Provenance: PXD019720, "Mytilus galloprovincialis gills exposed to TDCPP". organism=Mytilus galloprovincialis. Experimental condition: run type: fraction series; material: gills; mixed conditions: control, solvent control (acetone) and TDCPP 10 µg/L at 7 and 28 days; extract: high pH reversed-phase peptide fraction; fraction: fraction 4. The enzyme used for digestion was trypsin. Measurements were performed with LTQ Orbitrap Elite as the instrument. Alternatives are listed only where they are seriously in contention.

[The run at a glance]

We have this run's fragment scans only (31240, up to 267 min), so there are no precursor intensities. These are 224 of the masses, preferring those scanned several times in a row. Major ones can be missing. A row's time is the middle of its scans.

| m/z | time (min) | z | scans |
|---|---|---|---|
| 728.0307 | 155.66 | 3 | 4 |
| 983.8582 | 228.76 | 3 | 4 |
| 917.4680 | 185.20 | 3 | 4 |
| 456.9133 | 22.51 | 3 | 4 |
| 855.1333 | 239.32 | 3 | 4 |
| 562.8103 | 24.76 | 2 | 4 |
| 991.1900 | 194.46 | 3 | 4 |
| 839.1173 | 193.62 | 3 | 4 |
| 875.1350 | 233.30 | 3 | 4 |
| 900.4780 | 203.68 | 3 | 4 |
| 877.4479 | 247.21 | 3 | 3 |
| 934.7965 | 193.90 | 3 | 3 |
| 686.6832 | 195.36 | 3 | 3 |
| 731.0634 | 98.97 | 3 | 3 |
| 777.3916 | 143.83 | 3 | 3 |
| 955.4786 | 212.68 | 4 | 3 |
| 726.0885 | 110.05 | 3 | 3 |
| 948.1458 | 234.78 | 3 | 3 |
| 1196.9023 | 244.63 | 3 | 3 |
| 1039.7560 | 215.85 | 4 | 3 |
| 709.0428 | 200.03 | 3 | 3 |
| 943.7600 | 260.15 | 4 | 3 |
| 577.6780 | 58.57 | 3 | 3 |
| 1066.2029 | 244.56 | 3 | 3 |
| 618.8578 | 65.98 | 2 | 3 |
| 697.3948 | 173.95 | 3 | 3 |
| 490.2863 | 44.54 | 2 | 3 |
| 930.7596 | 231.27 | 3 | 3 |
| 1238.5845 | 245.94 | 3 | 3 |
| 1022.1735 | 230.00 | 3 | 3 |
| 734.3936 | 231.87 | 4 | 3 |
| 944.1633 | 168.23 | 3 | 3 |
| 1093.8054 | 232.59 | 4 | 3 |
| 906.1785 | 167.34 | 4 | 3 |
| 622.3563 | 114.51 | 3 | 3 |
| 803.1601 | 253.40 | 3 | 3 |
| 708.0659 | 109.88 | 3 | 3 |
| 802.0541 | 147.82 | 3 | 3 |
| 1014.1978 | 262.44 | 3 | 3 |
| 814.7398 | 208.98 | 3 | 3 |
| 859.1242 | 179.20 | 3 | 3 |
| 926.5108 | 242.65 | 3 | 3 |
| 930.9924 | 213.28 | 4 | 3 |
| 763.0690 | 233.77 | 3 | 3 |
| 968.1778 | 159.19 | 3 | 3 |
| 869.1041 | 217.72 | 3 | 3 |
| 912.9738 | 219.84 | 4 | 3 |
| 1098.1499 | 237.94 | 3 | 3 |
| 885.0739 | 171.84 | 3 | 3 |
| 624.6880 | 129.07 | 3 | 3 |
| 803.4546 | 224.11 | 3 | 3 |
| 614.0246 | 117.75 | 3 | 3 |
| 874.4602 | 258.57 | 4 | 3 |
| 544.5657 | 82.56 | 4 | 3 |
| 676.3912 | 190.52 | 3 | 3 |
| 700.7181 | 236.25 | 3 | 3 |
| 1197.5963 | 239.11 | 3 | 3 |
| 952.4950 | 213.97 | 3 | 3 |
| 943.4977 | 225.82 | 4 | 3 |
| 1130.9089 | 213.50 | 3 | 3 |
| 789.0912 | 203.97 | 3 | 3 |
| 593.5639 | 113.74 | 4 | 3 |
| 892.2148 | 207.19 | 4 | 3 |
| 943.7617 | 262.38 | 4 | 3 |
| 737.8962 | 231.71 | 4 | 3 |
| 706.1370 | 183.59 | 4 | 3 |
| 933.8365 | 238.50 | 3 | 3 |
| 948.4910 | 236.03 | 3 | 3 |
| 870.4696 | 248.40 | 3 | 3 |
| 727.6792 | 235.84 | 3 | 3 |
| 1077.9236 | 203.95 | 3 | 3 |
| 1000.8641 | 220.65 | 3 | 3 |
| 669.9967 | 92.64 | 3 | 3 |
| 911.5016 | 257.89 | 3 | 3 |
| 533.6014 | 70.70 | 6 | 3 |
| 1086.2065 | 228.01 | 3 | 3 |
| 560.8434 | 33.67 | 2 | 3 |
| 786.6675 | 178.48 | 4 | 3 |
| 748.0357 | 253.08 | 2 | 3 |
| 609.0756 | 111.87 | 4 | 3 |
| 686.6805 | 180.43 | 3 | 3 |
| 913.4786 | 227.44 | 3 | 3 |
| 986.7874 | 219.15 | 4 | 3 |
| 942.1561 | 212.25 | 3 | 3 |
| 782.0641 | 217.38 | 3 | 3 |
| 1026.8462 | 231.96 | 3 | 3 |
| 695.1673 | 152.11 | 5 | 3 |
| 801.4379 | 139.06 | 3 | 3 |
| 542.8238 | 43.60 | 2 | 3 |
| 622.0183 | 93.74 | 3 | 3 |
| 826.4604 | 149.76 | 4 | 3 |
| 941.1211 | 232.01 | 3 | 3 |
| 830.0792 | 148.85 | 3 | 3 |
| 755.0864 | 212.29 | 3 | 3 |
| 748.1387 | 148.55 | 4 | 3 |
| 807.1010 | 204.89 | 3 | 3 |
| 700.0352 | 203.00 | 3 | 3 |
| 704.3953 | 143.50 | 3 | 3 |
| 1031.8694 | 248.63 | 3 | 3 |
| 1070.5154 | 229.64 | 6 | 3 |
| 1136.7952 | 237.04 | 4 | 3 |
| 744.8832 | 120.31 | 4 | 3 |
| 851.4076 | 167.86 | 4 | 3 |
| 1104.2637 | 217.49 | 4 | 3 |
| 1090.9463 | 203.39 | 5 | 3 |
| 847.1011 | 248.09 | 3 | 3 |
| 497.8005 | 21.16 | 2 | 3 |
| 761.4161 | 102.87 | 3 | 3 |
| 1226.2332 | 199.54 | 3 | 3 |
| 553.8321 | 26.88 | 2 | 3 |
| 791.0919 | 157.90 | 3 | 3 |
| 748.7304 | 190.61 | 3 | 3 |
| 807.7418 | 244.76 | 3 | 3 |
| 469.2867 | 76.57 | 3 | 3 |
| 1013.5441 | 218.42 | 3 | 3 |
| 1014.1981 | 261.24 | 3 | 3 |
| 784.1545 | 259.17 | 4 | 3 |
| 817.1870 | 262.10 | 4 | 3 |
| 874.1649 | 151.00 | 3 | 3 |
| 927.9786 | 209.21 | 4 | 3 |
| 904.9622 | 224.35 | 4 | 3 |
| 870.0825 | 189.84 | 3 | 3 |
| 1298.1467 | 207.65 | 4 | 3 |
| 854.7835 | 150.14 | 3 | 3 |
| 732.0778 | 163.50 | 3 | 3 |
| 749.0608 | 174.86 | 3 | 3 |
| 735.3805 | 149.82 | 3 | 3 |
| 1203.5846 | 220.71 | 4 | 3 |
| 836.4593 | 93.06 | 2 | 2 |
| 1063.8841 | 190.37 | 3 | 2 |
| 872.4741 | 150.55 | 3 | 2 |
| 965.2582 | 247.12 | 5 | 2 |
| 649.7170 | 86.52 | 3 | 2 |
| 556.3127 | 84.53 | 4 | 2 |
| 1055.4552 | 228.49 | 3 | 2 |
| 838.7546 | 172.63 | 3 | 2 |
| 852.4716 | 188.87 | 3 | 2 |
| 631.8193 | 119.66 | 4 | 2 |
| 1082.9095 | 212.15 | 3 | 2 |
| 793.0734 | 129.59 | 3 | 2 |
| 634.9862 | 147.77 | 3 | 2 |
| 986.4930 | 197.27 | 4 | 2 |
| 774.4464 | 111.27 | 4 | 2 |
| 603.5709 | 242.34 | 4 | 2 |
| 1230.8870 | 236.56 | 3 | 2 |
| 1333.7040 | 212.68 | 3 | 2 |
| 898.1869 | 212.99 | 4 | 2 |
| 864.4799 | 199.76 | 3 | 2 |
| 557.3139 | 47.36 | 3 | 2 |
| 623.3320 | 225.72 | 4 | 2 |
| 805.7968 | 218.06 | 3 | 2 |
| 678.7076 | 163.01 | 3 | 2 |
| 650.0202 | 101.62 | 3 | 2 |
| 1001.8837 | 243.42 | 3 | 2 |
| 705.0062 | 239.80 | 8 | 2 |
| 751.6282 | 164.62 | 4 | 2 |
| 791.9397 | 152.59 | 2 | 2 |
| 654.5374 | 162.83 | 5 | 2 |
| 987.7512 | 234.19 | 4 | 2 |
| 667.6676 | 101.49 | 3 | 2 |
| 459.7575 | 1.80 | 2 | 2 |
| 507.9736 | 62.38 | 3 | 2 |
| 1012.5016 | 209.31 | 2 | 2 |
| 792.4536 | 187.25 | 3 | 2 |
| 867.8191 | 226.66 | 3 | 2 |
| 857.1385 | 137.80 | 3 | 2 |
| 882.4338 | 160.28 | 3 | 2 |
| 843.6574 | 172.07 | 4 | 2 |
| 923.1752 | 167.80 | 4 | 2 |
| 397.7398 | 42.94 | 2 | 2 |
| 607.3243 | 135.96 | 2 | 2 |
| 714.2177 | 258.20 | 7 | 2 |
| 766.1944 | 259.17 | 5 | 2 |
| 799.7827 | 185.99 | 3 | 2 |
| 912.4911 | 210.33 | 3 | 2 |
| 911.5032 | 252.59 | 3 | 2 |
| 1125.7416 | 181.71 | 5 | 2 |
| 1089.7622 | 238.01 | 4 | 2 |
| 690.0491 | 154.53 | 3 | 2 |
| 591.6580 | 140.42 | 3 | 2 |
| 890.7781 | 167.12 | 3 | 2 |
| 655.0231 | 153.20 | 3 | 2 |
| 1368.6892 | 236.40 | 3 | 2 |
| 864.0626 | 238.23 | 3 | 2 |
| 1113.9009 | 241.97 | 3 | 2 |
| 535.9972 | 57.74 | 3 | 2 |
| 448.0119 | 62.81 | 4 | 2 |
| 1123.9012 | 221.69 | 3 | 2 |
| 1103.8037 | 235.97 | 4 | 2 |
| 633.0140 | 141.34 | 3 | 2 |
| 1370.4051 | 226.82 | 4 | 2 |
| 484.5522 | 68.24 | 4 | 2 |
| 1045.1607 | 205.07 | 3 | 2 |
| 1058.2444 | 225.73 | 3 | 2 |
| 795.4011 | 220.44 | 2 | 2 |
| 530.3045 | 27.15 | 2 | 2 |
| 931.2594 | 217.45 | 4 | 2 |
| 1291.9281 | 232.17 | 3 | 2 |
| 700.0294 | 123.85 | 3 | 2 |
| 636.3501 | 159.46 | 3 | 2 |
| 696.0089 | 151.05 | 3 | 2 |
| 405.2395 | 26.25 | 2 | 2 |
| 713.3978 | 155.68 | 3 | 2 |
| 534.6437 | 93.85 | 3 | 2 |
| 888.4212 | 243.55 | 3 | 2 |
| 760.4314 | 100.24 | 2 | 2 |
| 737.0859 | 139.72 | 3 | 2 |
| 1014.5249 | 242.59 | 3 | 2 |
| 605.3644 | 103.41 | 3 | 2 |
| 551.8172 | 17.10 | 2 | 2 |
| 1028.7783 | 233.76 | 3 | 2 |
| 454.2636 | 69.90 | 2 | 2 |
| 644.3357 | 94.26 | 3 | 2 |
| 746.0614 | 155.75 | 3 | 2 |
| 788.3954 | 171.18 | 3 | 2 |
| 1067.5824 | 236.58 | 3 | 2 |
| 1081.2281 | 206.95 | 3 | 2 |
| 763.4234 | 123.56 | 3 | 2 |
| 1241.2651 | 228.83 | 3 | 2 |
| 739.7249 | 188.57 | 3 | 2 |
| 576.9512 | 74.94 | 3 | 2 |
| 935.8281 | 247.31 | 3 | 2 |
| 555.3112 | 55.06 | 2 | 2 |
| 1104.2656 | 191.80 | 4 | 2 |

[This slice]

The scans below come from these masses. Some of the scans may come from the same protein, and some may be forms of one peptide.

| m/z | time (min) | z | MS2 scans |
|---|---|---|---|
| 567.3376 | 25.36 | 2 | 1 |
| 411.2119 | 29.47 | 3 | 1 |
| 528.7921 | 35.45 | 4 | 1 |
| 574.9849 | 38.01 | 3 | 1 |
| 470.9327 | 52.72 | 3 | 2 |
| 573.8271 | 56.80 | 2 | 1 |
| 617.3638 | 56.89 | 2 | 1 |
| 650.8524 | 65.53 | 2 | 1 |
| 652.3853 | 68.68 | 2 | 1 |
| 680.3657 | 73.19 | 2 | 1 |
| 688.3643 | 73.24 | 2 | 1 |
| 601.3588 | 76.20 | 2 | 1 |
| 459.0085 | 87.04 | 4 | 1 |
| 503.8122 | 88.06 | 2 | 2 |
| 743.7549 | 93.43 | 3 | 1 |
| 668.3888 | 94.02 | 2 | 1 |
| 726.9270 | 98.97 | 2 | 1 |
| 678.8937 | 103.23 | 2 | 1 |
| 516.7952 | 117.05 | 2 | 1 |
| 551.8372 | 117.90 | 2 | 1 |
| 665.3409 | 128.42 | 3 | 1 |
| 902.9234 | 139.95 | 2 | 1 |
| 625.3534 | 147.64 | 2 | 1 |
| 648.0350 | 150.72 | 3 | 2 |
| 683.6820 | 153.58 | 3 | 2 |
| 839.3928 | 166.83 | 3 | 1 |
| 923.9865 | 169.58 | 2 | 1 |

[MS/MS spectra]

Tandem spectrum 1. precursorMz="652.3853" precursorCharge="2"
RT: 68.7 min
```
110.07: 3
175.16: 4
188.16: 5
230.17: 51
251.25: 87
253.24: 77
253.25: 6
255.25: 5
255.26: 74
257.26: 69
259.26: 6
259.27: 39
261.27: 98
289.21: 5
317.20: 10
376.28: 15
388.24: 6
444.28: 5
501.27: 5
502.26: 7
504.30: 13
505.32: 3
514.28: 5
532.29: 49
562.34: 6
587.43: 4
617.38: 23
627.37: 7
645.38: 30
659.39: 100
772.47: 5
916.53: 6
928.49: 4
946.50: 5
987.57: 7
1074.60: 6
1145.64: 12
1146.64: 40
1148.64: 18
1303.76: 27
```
Fragment assignments:
- 376.28: y1 +K[TMT6plex]
- 505.32: y2 +E
- 562.34: y3 +G
- 659.39: y4 +P
- 772.47: y5 +I
- 916.53: y7 +GS
- 987.57: y8 +A
- 317.20: b1 +[TMT6plex]-S
- 388.24: b2 +A
- 532.29: b4 +GS
- 645.38: b5 +I
- 928.49: b8 +PGE
- 514.28: b4-H2O
- 627.37: b5-H2O
- 289.21: a1
- 504.30: a4
- 617.38: a5
- 1303.76: prec
- 230.17: intact tag
Call: [TMT6plex]-SAGSIPGEK[TMT6plex] (prob. 99%)

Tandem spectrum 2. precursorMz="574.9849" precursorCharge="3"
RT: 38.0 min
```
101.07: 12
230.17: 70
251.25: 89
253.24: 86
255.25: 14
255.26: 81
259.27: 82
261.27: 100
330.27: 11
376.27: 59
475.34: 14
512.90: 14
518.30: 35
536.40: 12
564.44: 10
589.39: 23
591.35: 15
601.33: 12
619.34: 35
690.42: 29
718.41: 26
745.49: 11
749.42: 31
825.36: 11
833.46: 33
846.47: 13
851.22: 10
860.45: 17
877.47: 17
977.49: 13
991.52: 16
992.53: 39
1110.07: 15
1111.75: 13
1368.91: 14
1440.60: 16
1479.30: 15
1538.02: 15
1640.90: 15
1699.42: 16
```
Fragment assignments:
- 376.27: y1 +K[TMT6plex]
- 475.34: y2 +V
- 589.39: y3 +N
- 749.42: y4 +C[Carbamidomethyl]
- 877.47: y5 +Q
- 518.30: b2 +K[TMT6plex]C[Carbamidomethyl]
- 619.34: b3 +T
- 718.41: b4 +V
- 846.47: b5 +Q
- 860.45: y5-NH3
- 601.33: b3-H2O
- 330.27: a1
- 591.35: a3
- 690.42: a4
- 101.07: immonium Q
- 230.17: intact tag
Call: K[TMT6plex]C[Carbamidomethyl]TVQQC[Carbamidomethyl]NVK[TMT6plex] (prob. 95%)

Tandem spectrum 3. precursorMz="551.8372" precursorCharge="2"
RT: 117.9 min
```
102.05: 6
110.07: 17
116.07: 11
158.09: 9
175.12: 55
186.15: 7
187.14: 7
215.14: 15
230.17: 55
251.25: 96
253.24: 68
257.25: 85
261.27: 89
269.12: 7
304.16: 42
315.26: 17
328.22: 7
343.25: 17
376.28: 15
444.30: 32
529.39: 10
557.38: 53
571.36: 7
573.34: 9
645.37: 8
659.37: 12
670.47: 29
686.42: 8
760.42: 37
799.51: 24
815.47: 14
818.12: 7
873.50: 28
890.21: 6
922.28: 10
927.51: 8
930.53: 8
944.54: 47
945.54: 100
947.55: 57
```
Fragment assignments:
- 175.12: y1 +R
- 304.16: y2 +E
- 659.37: y5 +LLE
- 760.42: y6 +T
- 343.25: b1 +[TMT6plex]-I
- 444.30: b2 +T
- 557.38: b3 +L
- 670.47: b4 +L
- 799.51: b5 +E
- 158.09: y1-NH3
- 315.26: a1
- 529.39: a3
- 328.22: int(TLL)
- 102.05: immonium E
- 230.17: intact tag
Call: [TMT6plex]-ITLLEER (prob. 95%)

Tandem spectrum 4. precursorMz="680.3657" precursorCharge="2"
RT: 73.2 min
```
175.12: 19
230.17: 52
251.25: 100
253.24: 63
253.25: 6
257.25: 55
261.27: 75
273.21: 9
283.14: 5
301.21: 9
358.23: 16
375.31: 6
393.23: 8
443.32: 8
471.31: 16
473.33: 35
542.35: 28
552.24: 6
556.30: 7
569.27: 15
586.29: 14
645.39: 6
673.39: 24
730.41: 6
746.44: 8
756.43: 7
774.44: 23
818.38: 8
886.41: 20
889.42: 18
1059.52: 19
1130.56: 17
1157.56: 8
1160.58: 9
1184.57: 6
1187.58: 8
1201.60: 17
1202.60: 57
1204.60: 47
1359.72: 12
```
Fragment assignments:
- 175.12: y1 +R
- 586.29: y5
- 818.38: y7 +MT
- 889.42: y8 +A
- 1059.52: y10 +GI
- 301.21: b1 +[TMT6plex]-A
- 358.23: b2 +G
- 471.31: b3 +I
- 542.35: b4 +A
- 673.39: b5 +M
- 774.44: b6 +T
- 569.27: y5-NH3
- 756.43: b6-H2O
- 273.21: a1
- 443.32: a3
- 645.39: a5
- 746.44: a6
- 1359.72: prec
- 283.14: int(PAN)
- 230.17: intact tag
Call: [TMT6plex]-AGIAMTPANER (prob. 99%)

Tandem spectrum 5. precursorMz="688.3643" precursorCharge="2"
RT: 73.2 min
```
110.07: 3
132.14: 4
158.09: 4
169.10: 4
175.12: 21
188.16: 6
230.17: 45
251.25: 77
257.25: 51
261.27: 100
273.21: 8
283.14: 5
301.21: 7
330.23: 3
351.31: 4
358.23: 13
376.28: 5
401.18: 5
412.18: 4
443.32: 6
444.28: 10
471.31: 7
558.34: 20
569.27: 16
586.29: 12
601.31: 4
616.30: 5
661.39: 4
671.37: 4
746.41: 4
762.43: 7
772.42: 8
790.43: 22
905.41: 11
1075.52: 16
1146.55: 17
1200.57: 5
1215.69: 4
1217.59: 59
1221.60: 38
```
Compared with scan 4, this peptide measures about 16.00 Da heavier. Shared peaks include that scan's b1, b2, b3, y1 and y5. Shifted by that mass: that scan's b6 to 790.43, y8 to 905.41, y10 to 1075.52.
Fragment assignments:
- 175.12: y1 +R
- 586.29: y5
- 905.41: y8 +AM[Oxidation]T
- 1075.52: y10 +GI
- 301.21: b1 +[TMT6plex]-A
- 358.23: b2 +G
- 471.31: b3 +I
- 790.43: b6 +AM[Oxidation]T
- 158.09: y1-NH3
- 401.18: y3-NH3
- 569.27: y5-NH3
- 671.37: b5-H2O
- 772.42: b6-H2O
- 273.21: a1
- 330.23: a2
- 443.32: a3
- 762.43: a6
- 283.14: int(PAN)
- 412.18: int(PANE)
- 230.17: intact tag
Call: [TMT6plex]-AGIAM[Oxidation]TPANER (prob. 99%)

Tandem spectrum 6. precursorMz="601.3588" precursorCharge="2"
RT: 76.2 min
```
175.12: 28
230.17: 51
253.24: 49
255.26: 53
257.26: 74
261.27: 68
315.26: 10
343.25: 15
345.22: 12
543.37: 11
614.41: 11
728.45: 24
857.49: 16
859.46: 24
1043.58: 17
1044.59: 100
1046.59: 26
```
Fragment assignments:
- 175.12: y1 +R
- 345.22: y3 +AV
- 859.46: y8
- 343.25: b1 +[TMT6plex]-L
- 543.37: b3 +VT
- 614.41: b4 +A
- 728.45: b5 +N
- 857.49: b6 +E
- 315.26: a1
- 230.17: intact tag
Call: [TMT6plex]-LVTANEAVR (prob. 99%)

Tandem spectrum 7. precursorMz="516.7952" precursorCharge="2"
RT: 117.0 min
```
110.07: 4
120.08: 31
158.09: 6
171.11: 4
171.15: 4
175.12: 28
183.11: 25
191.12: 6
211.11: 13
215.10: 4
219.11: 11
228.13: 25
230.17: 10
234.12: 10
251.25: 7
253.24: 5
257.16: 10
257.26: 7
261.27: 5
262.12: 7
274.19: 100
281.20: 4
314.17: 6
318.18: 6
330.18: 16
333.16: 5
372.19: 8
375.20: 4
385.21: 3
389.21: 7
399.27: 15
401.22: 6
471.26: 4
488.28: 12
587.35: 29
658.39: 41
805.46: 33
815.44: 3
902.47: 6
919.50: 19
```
Fragment assignments:
- 175.12: y1 +R
- 488.28: y4 +ALE
- 658.39: y6 +GL
- 805.46: y7 +F
- 919.50: y8 +N
- 228.13: b2 +LN
- 375.20: b3 +F
- 158.09: y1-NH3
- 471.26: y4-NH3
- 902.47: y8-NH3
- 211.11: b2-NH3
- 171.11: int(GL)
- 234.12: int(NF-CO)
- 262.12: int(NF)
- 314.17: int(ALE)
- 318.18: int(FGL)
- 120.08: immonium F
Call: LNFGLALER (prob. 99%)

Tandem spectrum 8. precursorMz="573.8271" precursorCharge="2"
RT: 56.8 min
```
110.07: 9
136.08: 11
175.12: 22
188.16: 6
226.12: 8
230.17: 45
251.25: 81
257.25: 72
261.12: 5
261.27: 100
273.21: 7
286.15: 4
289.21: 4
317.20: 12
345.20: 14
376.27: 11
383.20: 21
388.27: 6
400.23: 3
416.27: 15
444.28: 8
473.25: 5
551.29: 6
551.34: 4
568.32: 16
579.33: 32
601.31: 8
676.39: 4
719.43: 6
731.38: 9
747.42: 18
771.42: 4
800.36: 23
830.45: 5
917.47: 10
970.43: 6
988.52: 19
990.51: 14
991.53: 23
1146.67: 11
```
Fragment assignments:
- 175.12: y1 +R
- 400.23: y3 +PQ
- 568.32: y5 +PA
- 731.38: y6 +Y
- 830.45: y7 +V
- 317.20: b1 +[TMT6plex]-S
- 416.27: b2 +V
- 579.33: b3 +Y
- 676.39: b4 +P
- 747.42: b5 +A
- 286.15: y2-NH3
- 383.20: y3-NH3
- 551.29: y5-NH3
- 289.21: a1
- 388.27: a2
- 551.34: a3
- 719.43: a5
- 136.08: immonium Y
- 230.17: intact tag
Call: [TMT6plex]-SVYPAPQR (prob. 99%)

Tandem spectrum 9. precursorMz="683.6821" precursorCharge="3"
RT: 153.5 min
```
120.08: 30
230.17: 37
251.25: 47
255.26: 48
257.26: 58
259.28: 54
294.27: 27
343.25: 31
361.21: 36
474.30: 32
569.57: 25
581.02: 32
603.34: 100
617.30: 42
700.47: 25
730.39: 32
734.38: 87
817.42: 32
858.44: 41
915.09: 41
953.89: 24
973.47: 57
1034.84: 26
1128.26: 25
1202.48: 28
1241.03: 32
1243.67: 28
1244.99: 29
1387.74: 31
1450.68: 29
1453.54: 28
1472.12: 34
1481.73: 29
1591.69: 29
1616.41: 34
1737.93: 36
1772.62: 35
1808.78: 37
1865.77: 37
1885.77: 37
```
Fragment assignments:
- 617.30: y5
- 730.39: y6 +L
- 858.44: y7 +Q
- 973.47: y8 +D
- 361.21: b1 +[TMT6plex]-M
- 474.30: b2 +I
- 603.34: b3 +E
- 734.38: b4 +M
- 817.42: b5-H2O
- 230.17: intact tag
Call: [TMT6plex]-MIEMTQLDQLQEANR (prob. 99%)

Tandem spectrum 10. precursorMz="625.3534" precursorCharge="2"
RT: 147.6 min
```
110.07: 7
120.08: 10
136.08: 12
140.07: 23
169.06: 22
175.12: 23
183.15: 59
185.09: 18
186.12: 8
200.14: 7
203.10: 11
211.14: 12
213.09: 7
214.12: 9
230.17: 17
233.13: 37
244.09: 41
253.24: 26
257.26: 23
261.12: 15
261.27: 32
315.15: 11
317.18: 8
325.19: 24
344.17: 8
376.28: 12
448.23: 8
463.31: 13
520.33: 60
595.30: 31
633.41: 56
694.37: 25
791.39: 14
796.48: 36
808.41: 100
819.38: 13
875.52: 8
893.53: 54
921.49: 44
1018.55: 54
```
Fragment assignments:
- 376.28: y1 +K[TMT6plex]
- 463.31: y2 +S
- 520.33: y3 +G
- 633.41: y4 +L
- 796.48: y5 +Y
- 893.53: y6 +P
- 244.09: b3 +[Acetyl]-SGG
- 875.52: y6-H2O
- 169.06: b2-H2O
- 325.19: int(GGIP)
- 136.08: immonium Y
- 230.17: intact tag
Call: [Acetyl]-SGGIPYLGSK[TMT6plex] (prob. 99%)

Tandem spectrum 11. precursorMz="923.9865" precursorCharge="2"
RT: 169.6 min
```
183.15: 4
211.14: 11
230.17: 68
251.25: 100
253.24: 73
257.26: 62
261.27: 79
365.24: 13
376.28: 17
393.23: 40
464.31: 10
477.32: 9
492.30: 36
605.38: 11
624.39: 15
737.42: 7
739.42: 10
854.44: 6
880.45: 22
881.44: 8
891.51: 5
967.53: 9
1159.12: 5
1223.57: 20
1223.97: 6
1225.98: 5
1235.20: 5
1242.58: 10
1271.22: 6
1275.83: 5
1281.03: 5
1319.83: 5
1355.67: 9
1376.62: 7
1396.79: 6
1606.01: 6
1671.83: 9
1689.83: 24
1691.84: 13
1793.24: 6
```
Fragment assignments:
- 376.28: y1 +K[TMT6plex]
- 477.32: y2 +T
- 624.39: y3 +F
- 739.42: y4 +D
- 854.44: y5 +D
- 967.53: y6 +L
- 1242.58: y8 +C[Carbamidomethyl]D
- 1355.67: y9 +I
- 393.23: b1 +[TMT6plex]-Y
- 492.30: b2 +V
- 605.38: b3 +I
- 880.45: b5 +C[Carbamidomethyl]D
- 1223.57: b8 +LDD
- 365.24: a1
- 464.31: a2
- 230.17: intact tag
Call: [TMT6plex]-YVIC[Carbamidomethyl]DLDDFTK[TMT6plex] (prob. 99%)

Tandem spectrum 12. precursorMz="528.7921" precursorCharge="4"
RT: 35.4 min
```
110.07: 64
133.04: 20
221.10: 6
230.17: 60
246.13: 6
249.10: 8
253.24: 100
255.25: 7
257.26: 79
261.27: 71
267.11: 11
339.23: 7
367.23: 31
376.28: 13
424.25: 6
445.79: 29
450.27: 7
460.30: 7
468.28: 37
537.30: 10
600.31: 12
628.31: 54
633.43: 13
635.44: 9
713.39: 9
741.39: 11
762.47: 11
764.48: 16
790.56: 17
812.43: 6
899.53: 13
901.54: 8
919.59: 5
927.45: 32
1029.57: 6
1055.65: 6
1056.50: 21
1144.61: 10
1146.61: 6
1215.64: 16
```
Fragment assignments:
- 376.28: y1 +K[TMT6plex]
- 790.56: y3 +GK[TMT6plex]
- 919.59: y4 +E
- 460.30: y4++
- 367.23: b1 +[TMT6plex]-H
- 468.28: b2 +T
- 628.31: b3 +C[Carbamidomethyl]
- 741.39: b4 +I
- 812.43: b5 +A
- 927.45: b6 +D
- 1056.50: b7 +E
- 450.27: b2-H2O
- 339.23: a1
- 600.31: a3
- 713.39: a4
- 110.07: immonium H
- 133.04: immonium C(cam)
- 230.17: intact tag
Call: [TMT6plex]-HTC[Carbamidomethyl]IADEHEGK[TMT6plex]K[TMT6plex] (prob. 99%)

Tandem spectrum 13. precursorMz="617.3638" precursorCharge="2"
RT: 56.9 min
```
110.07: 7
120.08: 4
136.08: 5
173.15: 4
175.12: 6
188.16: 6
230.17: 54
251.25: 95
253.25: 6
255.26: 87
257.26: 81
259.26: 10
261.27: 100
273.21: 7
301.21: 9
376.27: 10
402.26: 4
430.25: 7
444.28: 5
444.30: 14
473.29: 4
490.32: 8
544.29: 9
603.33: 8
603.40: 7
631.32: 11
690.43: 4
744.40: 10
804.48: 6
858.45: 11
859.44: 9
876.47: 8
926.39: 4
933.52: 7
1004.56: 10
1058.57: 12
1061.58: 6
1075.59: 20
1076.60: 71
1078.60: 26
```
Fragment assignments:
- 376.27: y1 +K[TMT6plex]
- 490.32: y2 +N
- 603.40: y3 +L
- 690.43: y4 +S
- 804.48: y5 +N
- 933.52: y6 +E
- 301.21: b1 +[TMT6plex]-A
- 430.25: b2 +E
- 544.29: b3 +N
- 631.32: b4 +S
- 744.40: b5 +L
- 858.45: b6 +N
- 473.29: y2-NH3
- 273.21: a1
- 402.26: a2
- 603.33: a4
- 230.17: intact tag
Call: [TMT6plex]-AENSLNK[TMT6plex] (prob. 90%)

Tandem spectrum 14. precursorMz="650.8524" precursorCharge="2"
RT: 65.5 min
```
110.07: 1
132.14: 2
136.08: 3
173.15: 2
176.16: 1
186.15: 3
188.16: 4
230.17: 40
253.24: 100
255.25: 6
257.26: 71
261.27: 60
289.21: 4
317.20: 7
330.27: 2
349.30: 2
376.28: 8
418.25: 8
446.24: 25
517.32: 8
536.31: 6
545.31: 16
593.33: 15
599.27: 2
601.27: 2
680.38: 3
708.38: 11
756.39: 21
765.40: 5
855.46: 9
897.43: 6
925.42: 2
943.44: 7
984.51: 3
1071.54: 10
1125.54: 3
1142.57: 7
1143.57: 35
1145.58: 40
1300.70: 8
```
Fragment assignments:
- 376.28: y1 +K[TMT6plex]
- 536.31: y2 +C[Carbamidomethyl]
- 593.33: y3 +G
- 756.39: y4 +Y
- 855.46: y5 +V
- 317.20: b1 +[TMT6plex]-S
- 446.24: b2 +E
- 545.31: b3 +V
- 708.38: b4 +Y
- 765.40: b5 +G
- 925.42: b6 +C[Carbamidomethyl]
- 289.21: a1
- 418.25: a2
- 517.32: a3
- 680.38: a4
- 897.43: a6
- 1300.70: prec
- 136.08: immonium Y
- 230.17: intact tag
Call: [TMT6plex]-SEVYGC[Carbamidomethyl]K[TMT6plex] (prob. 99%)

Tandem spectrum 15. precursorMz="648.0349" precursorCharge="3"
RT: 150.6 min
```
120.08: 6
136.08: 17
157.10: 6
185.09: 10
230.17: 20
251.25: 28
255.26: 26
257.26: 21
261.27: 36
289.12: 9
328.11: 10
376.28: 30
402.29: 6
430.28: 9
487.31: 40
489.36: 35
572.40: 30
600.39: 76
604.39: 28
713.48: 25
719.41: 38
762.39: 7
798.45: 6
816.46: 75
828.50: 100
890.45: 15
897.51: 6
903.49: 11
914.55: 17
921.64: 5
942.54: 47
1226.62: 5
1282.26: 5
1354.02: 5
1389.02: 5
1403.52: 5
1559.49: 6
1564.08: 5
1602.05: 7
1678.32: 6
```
Fragment assignments:
- 376.28: y1 +K[TMT6plex]
- 489.36: y2 +I
- 604.39: y3 +D
- 719.41: y4 +D
- 816.46: y5 +P
- 903.49: y6 +S
- 430.28: b2 +[TMT6plex]-SL
- 487.31: b3 +G
- 600.39: b4 +L
- 713.48: b5 +L
- 828.50: b6 +D
- 942.54: b7 +N
- 798.45: y5-H2O
- 402.29: a2
- 572.40: a4
- 914.55: a7
- 157.10: int(PS-CO)
- 185.09: int(PS)
- 328.11: int(PDD)
- 230.17: intact tag
Call: [TMT6plex]-SLGLLDNPSPDDIK[TMT6plex] (prob. 99%)

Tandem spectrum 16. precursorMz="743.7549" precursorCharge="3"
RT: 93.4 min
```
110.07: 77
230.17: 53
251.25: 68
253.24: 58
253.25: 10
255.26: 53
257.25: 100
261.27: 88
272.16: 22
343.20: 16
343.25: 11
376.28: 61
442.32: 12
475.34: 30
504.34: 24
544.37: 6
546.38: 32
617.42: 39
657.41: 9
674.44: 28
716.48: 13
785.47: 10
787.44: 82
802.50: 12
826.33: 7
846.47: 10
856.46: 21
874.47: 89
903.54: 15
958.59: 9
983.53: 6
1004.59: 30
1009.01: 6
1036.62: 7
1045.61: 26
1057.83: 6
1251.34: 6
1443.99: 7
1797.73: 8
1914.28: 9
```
Fragment assignments:
- 376.28: y1 +K[TMT6plex]
- 475.34: y2 +V
- 546.38: y3 +A
- 674.44: y4 +Q
- 802.50: y5 +Q
- 903.54: y6 +T
- 1004.59: y7 +T
- 343.25: b1 +[TMT6plex]-L
- 442.32: b2 +V
- 787.44: b5 +TED
- 874.47: b6 +S
- 657.41: y4-NH3
- 785.47: y5-NH3
- 856.46: b6-H2O
- 846.47: a6
- 110.07: immonium H
- 230.17: intact tag
Call: [TMT6plex]-LVTEDSHTITTQQAVK[TMT6plex] (prob. 99%)

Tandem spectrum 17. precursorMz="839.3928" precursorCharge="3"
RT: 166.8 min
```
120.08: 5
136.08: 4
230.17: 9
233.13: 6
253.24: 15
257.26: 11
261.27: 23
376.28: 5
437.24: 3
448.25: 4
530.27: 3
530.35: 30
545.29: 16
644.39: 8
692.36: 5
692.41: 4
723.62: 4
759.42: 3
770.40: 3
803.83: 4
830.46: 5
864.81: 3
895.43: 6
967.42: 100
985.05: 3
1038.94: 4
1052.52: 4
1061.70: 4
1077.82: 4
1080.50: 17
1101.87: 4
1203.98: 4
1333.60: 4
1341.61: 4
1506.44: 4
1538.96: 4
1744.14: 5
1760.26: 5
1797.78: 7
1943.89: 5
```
Fragment assignments:
- 376.28: y1 +K[TMT6plex]
- 530.35: y3 +PG
- 644.39: y4 +N
- 759.42: y5 +D
- 830.46: y6 +A
- 545.29: b2 +[TMT6plex]-WE
- 692.36: b3 +F
- 967.42: b5 +C[Carbamidomethyl]D
- 1080.50: b6 +I
- 120.08: immonium F
- 136.08: immonium Y
- 230.17: intact tag
Call: [TMT6plex]-WEFC[Carbamidomethyl]DIPYC[Carbamidomethyl]EGADNPGK[TMT6plex] (prob. 99%)

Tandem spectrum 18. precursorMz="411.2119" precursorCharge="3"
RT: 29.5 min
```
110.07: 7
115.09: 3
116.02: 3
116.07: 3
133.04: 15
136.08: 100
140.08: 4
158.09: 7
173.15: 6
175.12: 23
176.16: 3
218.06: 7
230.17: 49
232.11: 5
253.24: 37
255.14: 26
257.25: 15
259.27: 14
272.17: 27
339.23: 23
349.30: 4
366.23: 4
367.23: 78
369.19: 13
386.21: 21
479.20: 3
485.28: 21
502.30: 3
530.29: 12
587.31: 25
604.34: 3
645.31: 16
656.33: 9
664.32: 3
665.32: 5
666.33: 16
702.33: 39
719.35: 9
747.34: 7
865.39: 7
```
Fragment assignments:
- 175.12: y1 +R
- 272.17: y2 +P
- 386.21: y3 +N
- 485.28: y4 +V
- 645.31: y5 +C[Carbamidomethyl]
- 702.33: y6 +G
- 865.39: y7 +Y
- 367.23: b1 +[TMT6plex]-H
- 530.29: b2 +Y
- 587.31: b3 +G
- 747.34: b4 +C[Carbamidomethyl]
- 158.09: y1-NH3
- 255.14: y2-NH3
- 369.19: y3-NH3
- 339.23: a1
- 502.30: a2
- 719.35: a4
- 218.06: int(GC[Carbamidomethyl])
- 110.07: immonium H
- 133.04: immonium C(cam)
- 136.08: immonium Y
- 230.17: intact tag
Call: [TMT6plex]-HYGC[Carbamidomethyl]VNPR (prob. 99%)

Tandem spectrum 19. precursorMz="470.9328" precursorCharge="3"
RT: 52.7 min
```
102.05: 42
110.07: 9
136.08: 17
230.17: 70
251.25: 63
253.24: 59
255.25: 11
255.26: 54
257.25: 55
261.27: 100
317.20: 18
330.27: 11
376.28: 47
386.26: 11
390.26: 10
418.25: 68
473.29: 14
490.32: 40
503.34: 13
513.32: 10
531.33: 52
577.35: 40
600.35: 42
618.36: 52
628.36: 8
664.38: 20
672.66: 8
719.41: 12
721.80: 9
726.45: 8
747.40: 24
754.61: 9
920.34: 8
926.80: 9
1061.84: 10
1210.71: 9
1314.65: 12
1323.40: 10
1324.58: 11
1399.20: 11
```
Fragment assignments:
- 376.28: y1 +K[TMT6plex]
- 490.32: y2 +N
- 577.35: y3 +S
- 664.38: y4 +S
- 317.20: b1 +[TMT6plex]-S
- 418.25: b2 +T
- 531.33: b3 +L
- 618.36: b4 +S
- 747.40: b5 +E
- 473.29: y2-NH3
- 513.32: b3-H2O
- 600.35: b4-H2O
- 390.26: a2
- 503.34: a3
- 719.41: a5
- 102.05: immonium E
- 230.17: intact tag
Call: [TMT6plex]-STLSESSNK[TMT6plex] (prob. 99%)

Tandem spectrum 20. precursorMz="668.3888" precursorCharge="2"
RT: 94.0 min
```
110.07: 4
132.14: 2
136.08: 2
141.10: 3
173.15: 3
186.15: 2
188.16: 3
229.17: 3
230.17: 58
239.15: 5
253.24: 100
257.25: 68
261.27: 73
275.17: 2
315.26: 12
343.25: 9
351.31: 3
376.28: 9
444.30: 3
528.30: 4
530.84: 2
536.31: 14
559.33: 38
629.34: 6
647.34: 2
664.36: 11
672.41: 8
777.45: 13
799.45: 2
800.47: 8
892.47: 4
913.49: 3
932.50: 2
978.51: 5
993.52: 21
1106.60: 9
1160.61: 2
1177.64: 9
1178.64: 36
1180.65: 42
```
Fragment assignments:
- 376.28: y1 +K[TMT6plex]
- 536.31: y2 +C[Carbamidomethyl]
- 664.36: y3 +Q
- 777.45: y4 +I
- 892.47: y5 +D
- 993.52: y6 +T
- 343.25: b1 +[TMT6plex]-I
- 444.30: b2 +T
- 559.33: b3 +D
- 672.41: b4 +I
- 800.47: b5 +Q
- 647.34: y3-NH3
- 315.26: a1
- 230.17: intact tag
Call: [TMT6plex]-ITDIQC[Carbamidomethyl]K[TMT6plex] (prob. 99%)

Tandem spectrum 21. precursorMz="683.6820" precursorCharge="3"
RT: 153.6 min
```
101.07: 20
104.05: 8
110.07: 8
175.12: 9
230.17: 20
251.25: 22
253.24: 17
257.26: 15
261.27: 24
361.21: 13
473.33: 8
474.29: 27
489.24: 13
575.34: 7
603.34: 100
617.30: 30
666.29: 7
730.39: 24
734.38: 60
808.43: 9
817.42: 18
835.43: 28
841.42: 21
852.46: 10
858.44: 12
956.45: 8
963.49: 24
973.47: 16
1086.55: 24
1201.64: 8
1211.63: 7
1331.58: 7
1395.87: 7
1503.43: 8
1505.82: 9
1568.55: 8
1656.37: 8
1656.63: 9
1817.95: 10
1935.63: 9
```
Same precursor as scan 9 and at about the same time. Recurring here: scan 9's b1, b2, b3, b4, y5, y6, y7 and y8.
Fragment assignments:
- 175.12: y1 +R
- 489.24: y4 +EAN
- 617.30: y5 +Q
- 730.39: y6 +L
- 858.44: y7 +Q
- 973.47: y8 +D
- 1086.55: y9 +L
- 361.21: b1 +[TMT6plex]-M
- 474.29: b2 +I
- 603.34: b3 +E
- 734.38: b4 +M
- 835.43: b5 +T
- 963.49: b6 +Q
- 841.42: y7-NH3
- 956.45: y8-NH3
- 817.42: b5-H2O
- 575.34: a3
- 101.07: immonium Q
- 104.05: immonium M
- 230.17: intact tag
Call: [TMT6plex]-MIEMTQLDQLQEANR (prob. 99%)

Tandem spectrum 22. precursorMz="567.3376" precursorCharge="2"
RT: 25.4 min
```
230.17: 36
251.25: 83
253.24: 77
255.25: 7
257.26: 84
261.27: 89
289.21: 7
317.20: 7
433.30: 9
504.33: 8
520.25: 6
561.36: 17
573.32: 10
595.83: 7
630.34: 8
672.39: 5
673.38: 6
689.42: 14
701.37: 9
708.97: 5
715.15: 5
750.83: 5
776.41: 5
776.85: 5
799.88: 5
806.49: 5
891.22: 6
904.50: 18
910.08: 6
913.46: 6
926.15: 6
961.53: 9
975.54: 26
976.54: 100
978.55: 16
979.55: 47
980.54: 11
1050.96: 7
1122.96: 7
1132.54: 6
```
Fragment assignments:
- 433.30: y2 +GK[TMT6plex]
- 504.33: y3 +A
- 561.36: y4 +G
- 689.42: y5 +Q
- 317.20: b1 +[TMT6plex]-S
- 573.32: b3 +QQ
- 630.34: b4 +G
- 701.37: b5 +A
- 672.39: y5-NH3
- 289.21: a1
- 673.38: a5
- 230.17: intact tag
Call: [TMT6plex]-SQQGAGK[TMT6plex] (prob. 90%)

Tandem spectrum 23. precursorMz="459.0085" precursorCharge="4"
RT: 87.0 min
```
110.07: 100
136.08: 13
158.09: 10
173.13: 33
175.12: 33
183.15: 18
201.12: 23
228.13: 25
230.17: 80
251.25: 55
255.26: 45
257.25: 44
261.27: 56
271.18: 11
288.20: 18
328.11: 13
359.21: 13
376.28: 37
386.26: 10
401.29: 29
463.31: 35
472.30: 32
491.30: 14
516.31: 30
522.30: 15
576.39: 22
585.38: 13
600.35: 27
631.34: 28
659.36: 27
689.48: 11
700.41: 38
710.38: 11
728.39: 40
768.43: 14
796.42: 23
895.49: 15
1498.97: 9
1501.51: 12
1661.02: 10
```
Fragment assignments:
- 175.12: y1 +R
- 288.20: y2 +L
- 401.29: y3 +L
- 516.31: y4 +D
- 631.34: y5 +D
- 728.39: y6 +P
- 201.12: b2 +TV
- 522.30: b5 +LHA
- 659.36: b6 +H
- 796.42: b7 +H
- 895.49: b8 +V
- 158.09: y1-NH3
- 271.18: y2-NH3
- 710.38: y6-H2O
- 173.13: a2
- 768.43: a7
- 328.11: int(PDD)
- 110.07: immonium H
Call: TVLHAHHVPLPDDLLR (prob. 99%)

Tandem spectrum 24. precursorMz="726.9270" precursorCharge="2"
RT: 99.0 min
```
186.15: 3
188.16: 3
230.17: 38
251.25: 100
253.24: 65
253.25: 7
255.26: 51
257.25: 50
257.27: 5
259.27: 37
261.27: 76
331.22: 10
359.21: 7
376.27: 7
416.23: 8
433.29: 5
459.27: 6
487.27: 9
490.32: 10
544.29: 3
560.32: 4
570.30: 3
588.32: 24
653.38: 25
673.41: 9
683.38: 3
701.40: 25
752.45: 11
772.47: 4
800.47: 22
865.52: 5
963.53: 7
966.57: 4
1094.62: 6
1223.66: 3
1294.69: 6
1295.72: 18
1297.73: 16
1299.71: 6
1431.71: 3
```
Fragment assignments:
- 376.27: y1 +K[TMT6plex]
- 433.29: y2 +G
- 490.32: y3 +G
- 653.38: y4 +Y
- 752.45: y5 +V
- 865.52: y6 +L
- 359.21: b1 +[TMT6plex]-E
- 416.23: b2 +G
- 487.27: b3 +A
- 588.32: b4 +T
- 701.40: b5 +L
- 800.47: b6 +V
- 963.53: b7 +Y
- 570.30: b4-H2O
- 683.38: b5-H2O
- 331.22: a1
- 459.27: a3
- 560.32: a4
- 673.41: a5
- 772.47: a6
- 230.17: intact tag
Call: [TMT6plex]-EGATLVYGGK[TMT6plex] (prob. 99%)

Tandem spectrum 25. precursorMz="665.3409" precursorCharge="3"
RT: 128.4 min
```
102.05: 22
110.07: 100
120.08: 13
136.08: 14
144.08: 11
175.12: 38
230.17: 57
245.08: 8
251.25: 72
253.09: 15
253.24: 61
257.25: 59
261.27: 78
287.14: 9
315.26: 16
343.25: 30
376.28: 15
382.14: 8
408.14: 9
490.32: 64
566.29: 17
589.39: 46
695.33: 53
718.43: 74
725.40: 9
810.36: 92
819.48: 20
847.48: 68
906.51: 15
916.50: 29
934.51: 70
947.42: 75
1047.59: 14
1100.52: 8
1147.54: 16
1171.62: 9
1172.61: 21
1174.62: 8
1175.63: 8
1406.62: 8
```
Fragment assignments:
- 175.12: y1 +R
- 566.29: y4 +YVE
- 695.33: y5 +E
- 810.36: y6 +D
- 947.42: y7 +H
- 1147.54: y9 +SI
- 343.25: b1 +[TMT6plex]-L
- 490.32: b2 +F
- 589.39: b3 +V
- 718.43: b4 +E
- 847.48: b5 +E
- 934.51: b6 +S
- 1047.59: b7 +I
- 287.14: y2-NH3
- 916.50: b6-H2O
- 315.26: a1
- 819.48: a5
- 906.51: a6
- 245.08: int(DE)
- 253.09: int(HD)
- 382.14: int(HDE)
- 408.14: int(DEY)
- 102.05: immonium E
- 110.07: immonium H
- 120.08: immonium F
- 136.08: immonium Y
- 230.17: intact tag
Call: [TMT6plex]-LFVEESIHDEYVER (prob. 99%)

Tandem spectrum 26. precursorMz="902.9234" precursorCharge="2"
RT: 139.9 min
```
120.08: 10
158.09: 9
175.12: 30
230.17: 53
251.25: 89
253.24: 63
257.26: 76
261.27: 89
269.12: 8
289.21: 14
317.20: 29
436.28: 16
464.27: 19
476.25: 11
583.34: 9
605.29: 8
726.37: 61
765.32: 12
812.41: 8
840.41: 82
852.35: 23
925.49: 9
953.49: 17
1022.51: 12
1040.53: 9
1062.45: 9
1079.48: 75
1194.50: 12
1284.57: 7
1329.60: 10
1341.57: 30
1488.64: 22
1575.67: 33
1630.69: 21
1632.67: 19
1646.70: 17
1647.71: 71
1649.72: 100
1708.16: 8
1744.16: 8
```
Fragment assignments:
- 175.12: y1 +R
- 476.25: y4 +ATE
- 605.29: y5 +E
- 765.32: y6 +C[Carbamidomethyl]
- 852.35: y7 +S
- 1079.48: y9 +NI
- 1194.50: y10 +D
- 1341.57: y11 +F
- 1488.64: y12 +F
- 317.20: b1 +[TMT6plex]-S
- 464.27: b2 +F
- 726.37: b4 +FD
- 840.41: b5 +N
- 953.49: b6 +I
- 1040.53: b7 +S
- 1329.60: b9 +C[Carbamidomethyl]E
- 158.09: y1-NH3
- 1062.45: y9-NH3
- 1022.51: b7-H2O
- 289.21: a1
- 436.28: a2
- 583.34: a3
- 812.41: a5
- 925.49: a6
- 120.08: immonium F
- 230.17: intact tag
Call: [TMT6plex]-SFFDNISC[Carbamidomethyl]EATER (prob. 99%)

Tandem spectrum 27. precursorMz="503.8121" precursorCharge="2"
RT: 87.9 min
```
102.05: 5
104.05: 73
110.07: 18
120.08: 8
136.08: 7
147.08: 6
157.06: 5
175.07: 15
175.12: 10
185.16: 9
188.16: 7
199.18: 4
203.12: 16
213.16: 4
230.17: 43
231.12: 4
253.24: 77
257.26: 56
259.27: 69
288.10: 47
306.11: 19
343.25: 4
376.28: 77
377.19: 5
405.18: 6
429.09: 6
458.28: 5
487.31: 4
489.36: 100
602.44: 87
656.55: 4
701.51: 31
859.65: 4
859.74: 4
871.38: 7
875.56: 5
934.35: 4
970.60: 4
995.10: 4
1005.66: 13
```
Fragment assignments:
- 376.28: y1 +K[TMT6plex]
- 489.36: y2 +I
- 602.44: y3 +I
- 701.51: y4 +V
- 175.07: b2 +SS
- 306.11: b3 +M
- 405.18: b4 +V
- 157.06: b2-H2O
- 288.10: b3-H2O
- 147.08: a2
- 377.19: a4
- 185.16: int(VI-CO)
- 203.12: int(MV-CO)
- 213.16: int(VI)
- 231.12: int(MV)
- 104.05: immonium M
- 230.17: intact tag
Call: SSMVIIK[TMT6plex] (prob. 98%)

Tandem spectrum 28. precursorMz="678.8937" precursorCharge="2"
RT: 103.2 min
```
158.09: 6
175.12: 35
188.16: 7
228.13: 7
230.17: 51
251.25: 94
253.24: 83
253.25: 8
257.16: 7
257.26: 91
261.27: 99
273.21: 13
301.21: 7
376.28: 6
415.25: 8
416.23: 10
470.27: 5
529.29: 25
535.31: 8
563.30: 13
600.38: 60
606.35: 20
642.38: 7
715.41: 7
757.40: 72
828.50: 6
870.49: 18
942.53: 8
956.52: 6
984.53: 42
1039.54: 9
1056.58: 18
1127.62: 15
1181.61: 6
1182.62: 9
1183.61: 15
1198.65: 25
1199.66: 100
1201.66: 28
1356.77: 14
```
Fragment assignments:
- 175.12: y1 +R
- 600.38: y5
- 715.41: y6 +D
- 828.50: y7 +I
- 942.53: y8 +N
- 1056.58: y9 +N
- 301.21: b1 +[TMT6plex]-A
- 415.25: b2 +N
- 529.29: b3 +N
- 642.38: b4 +I
- 757.40: b5 +D
- 870.49: b6 +L
- 984.53: b7 +N
- 158.09: y1-NH3
- 257.16: y2-NH3
- 470.27: y4-NH3
- 273.21: a1
- 1356.77: prec
- 230.17: intact tag
Call: [TMT6plex]-ANNIDLNVVR (prob. 99%)

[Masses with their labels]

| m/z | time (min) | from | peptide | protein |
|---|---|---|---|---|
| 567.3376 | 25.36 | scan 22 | [TMT6plex]-SQQGAGK[TMT6plex] | Uncharacterized protein (A0A8B6CLZ5) |
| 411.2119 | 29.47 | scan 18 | [TMT6plex]-HYGC[Carbamidomethyl]VNPR | Uncharacterized protein (A0A8B6EA84) |
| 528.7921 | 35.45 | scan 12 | [TMT6plex]-HTC[Carbamidomethyl]IADEHEGK[TMT6plex]K[TMT6plex] | Uncharacterized protein (A0A8B6EA84) |
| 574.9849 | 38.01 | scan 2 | K[TMT6plex]C[Carbamidomethyl]TVQQC[Carbamidomethyl]NVK[TMT6plex] | Uncharacterized protein (A0A8B6EA84) |
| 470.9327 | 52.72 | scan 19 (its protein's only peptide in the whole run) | [TMT6plex]-STLSESSNK[TMT6plex] | Uncharacterized protein (A0A8B6HIW0) (rests on one peptide) |
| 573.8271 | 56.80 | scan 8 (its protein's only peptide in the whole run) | [TMT6plex]-SVYPAPQR | Uncharacterized protein (A0A8B6EIM3) (rests on one peptide) |
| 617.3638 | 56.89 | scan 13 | [TMT6plex]-AENSLNK[TMT6plex] | Uncharacterized protein (A0A8B6HFP0) |
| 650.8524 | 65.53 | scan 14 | [TMT6plex]-SEVYGC[Carbamidomethyl]K[TMT6plex] | Uncharacterized protein (A0A8B6EA84) |
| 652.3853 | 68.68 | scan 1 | [TMT6plex]-SAGSIPGEK[TMT6plex] | RHD domain-containing protein (A0A8B6BWC1) |
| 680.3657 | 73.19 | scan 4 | [TMT6plex]-AGIAMTPANER | EF-hand domain-containing family member C2 (A0A8B6FB46) |
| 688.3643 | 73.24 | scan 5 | [TMT6plex]-AGIAM[Oxidation]TPANER | EF-hand domain-containing family member C2 (A0A8B6FB46) |
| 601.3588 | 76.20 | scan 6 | [TMT6plex]-LVTANEAVR | Triokinase/FMN cyclase (A0A8B6CPN8) |
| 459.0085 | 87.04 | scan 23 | TVLHAHHVPLPDDLLR | EF-hand domain-containing family member C2 (A0A8B6FB46) |
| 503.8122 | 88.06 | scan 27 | SSMVIIK[TMT6plex] | Uncharacterized protein (A0A8B6EA84) |
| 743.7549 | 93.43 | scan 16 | [TMT6plex]-LVTEDSHTITTQQAVK[TMT6plex] | Triokinase/FMN cyclase (A0A8B6CPN8) |
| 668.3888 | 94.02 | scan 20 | [TMT6plex]-ITDIQC[Carbamidomethyl]K[TMT6plex] | Uncharacterized protein (A0A8B6EA84) |
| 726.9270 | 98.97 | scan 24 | [TMT6plex]-EGATLVYGGK[TMT6plex] | Formyltetrahydrofolate dehydrogenase (A0A8B6EE15) |
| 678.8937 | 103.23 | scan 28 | [TMT6plex]-ANNIDLNVVR | RHD domain-containing protein (A0A8B6BWC1) |
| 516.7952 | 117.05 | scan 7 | LNFGLALER | Triokinase/FMN cyclase (A0A8B6CPN8) |
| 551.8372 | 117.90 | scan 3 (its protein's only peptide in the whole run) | [TMT6plex]-ITLLEER | protein-tyrosine-phosphatase (A0A8B6BWG4) (rests on one peptide) |
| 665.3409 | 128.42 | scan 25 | [TMT6plex]-LFVEESIHDEYVER | Formyltetrahydrofolate dehydrogenase (A0A8B6EE15) |
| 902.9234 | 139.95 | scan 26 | [TMT6plex]-SFFDNISC[Carbamidomethyl]EATER | Protein LSM14 (A0A8B6BXL3) |
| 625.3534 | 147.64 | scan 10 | [Acetyl]-SGGIPYLGSK[TMT6plex] | Protein LSM14 (A0A8B6BXL3) |
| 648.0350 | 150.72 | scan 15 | [TMT6plex]-SLGLLDNPSPDDIK[TMT6plex] | RHD domain-containing protein (A0A8B6BWC1) |
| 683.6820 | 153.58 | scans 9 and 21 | [TMT6plex]-MIEMTQLDQLQEANR | Cancer susceptibility candidate protein 1 (A0A8B6E1P8) |
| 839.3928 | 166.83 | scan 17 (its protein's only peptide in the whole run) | [TMT6plex]-WEFC[Carbamidomethyl]DIPYC[Carbamidomethyl]EGADNPGK[TMT6plex] | Plasminogen (A0A8B6DI30) (rests on one peptide) |
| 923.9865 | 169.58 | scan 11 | [TMT6plex]-YVIC[Carbamidomethyl]DLDDFTK[TMT6plex] | EF-hand domain-containing family member C2 (A0A8B6FB46) |

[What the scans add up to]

- Scans 1, 15 and 28: 3 peptides of RHD domain-containing protein (MGAL_10B092256A, A0A8B6BWC1). These scans cover residues 152-160, 260-269 and 428-441 of its 634 residues.
- Scans 2, 12, 14, 18, 20 and 27: 6 peptides of Uncharacterized protein (MGAL_10B061575, A0A8B6EA84). These scans cover residues 64-70, 108-114, 170-177, 202-213, 219-225 and 242-251 of its 314 residues.
- Scans 4, 5, 11 and 23: 3 peptides of EF-hand domain-containing family member C2 (MGAL_10B086786, A0A8B6FB46). These scans cover residues 360-370 and 670-696 of its 757 residues.
- Scans 6, 7 and 16: 3 peptides of Triokinase/FMN cyclase (MGAL_10B079231, A0A8B6CPN8). These scans cover residues 120-128, 236-244 and 359-374 of its 589 residues.
- Scans 10 and 26: 2 peptides of Protein LSM14 (MGAL_10B056198, A0A8B6BXL3). These scans cover residues 2-11 and 364-376 of its 451 residues.
- Scans 24 and 25: 2 peptides of Formyltetrahydrofolate dehydrogenase (MGAL_10B056809, A0A8B6EE15). These scans cover residues 136-149 and 191-200 of its 328 residues.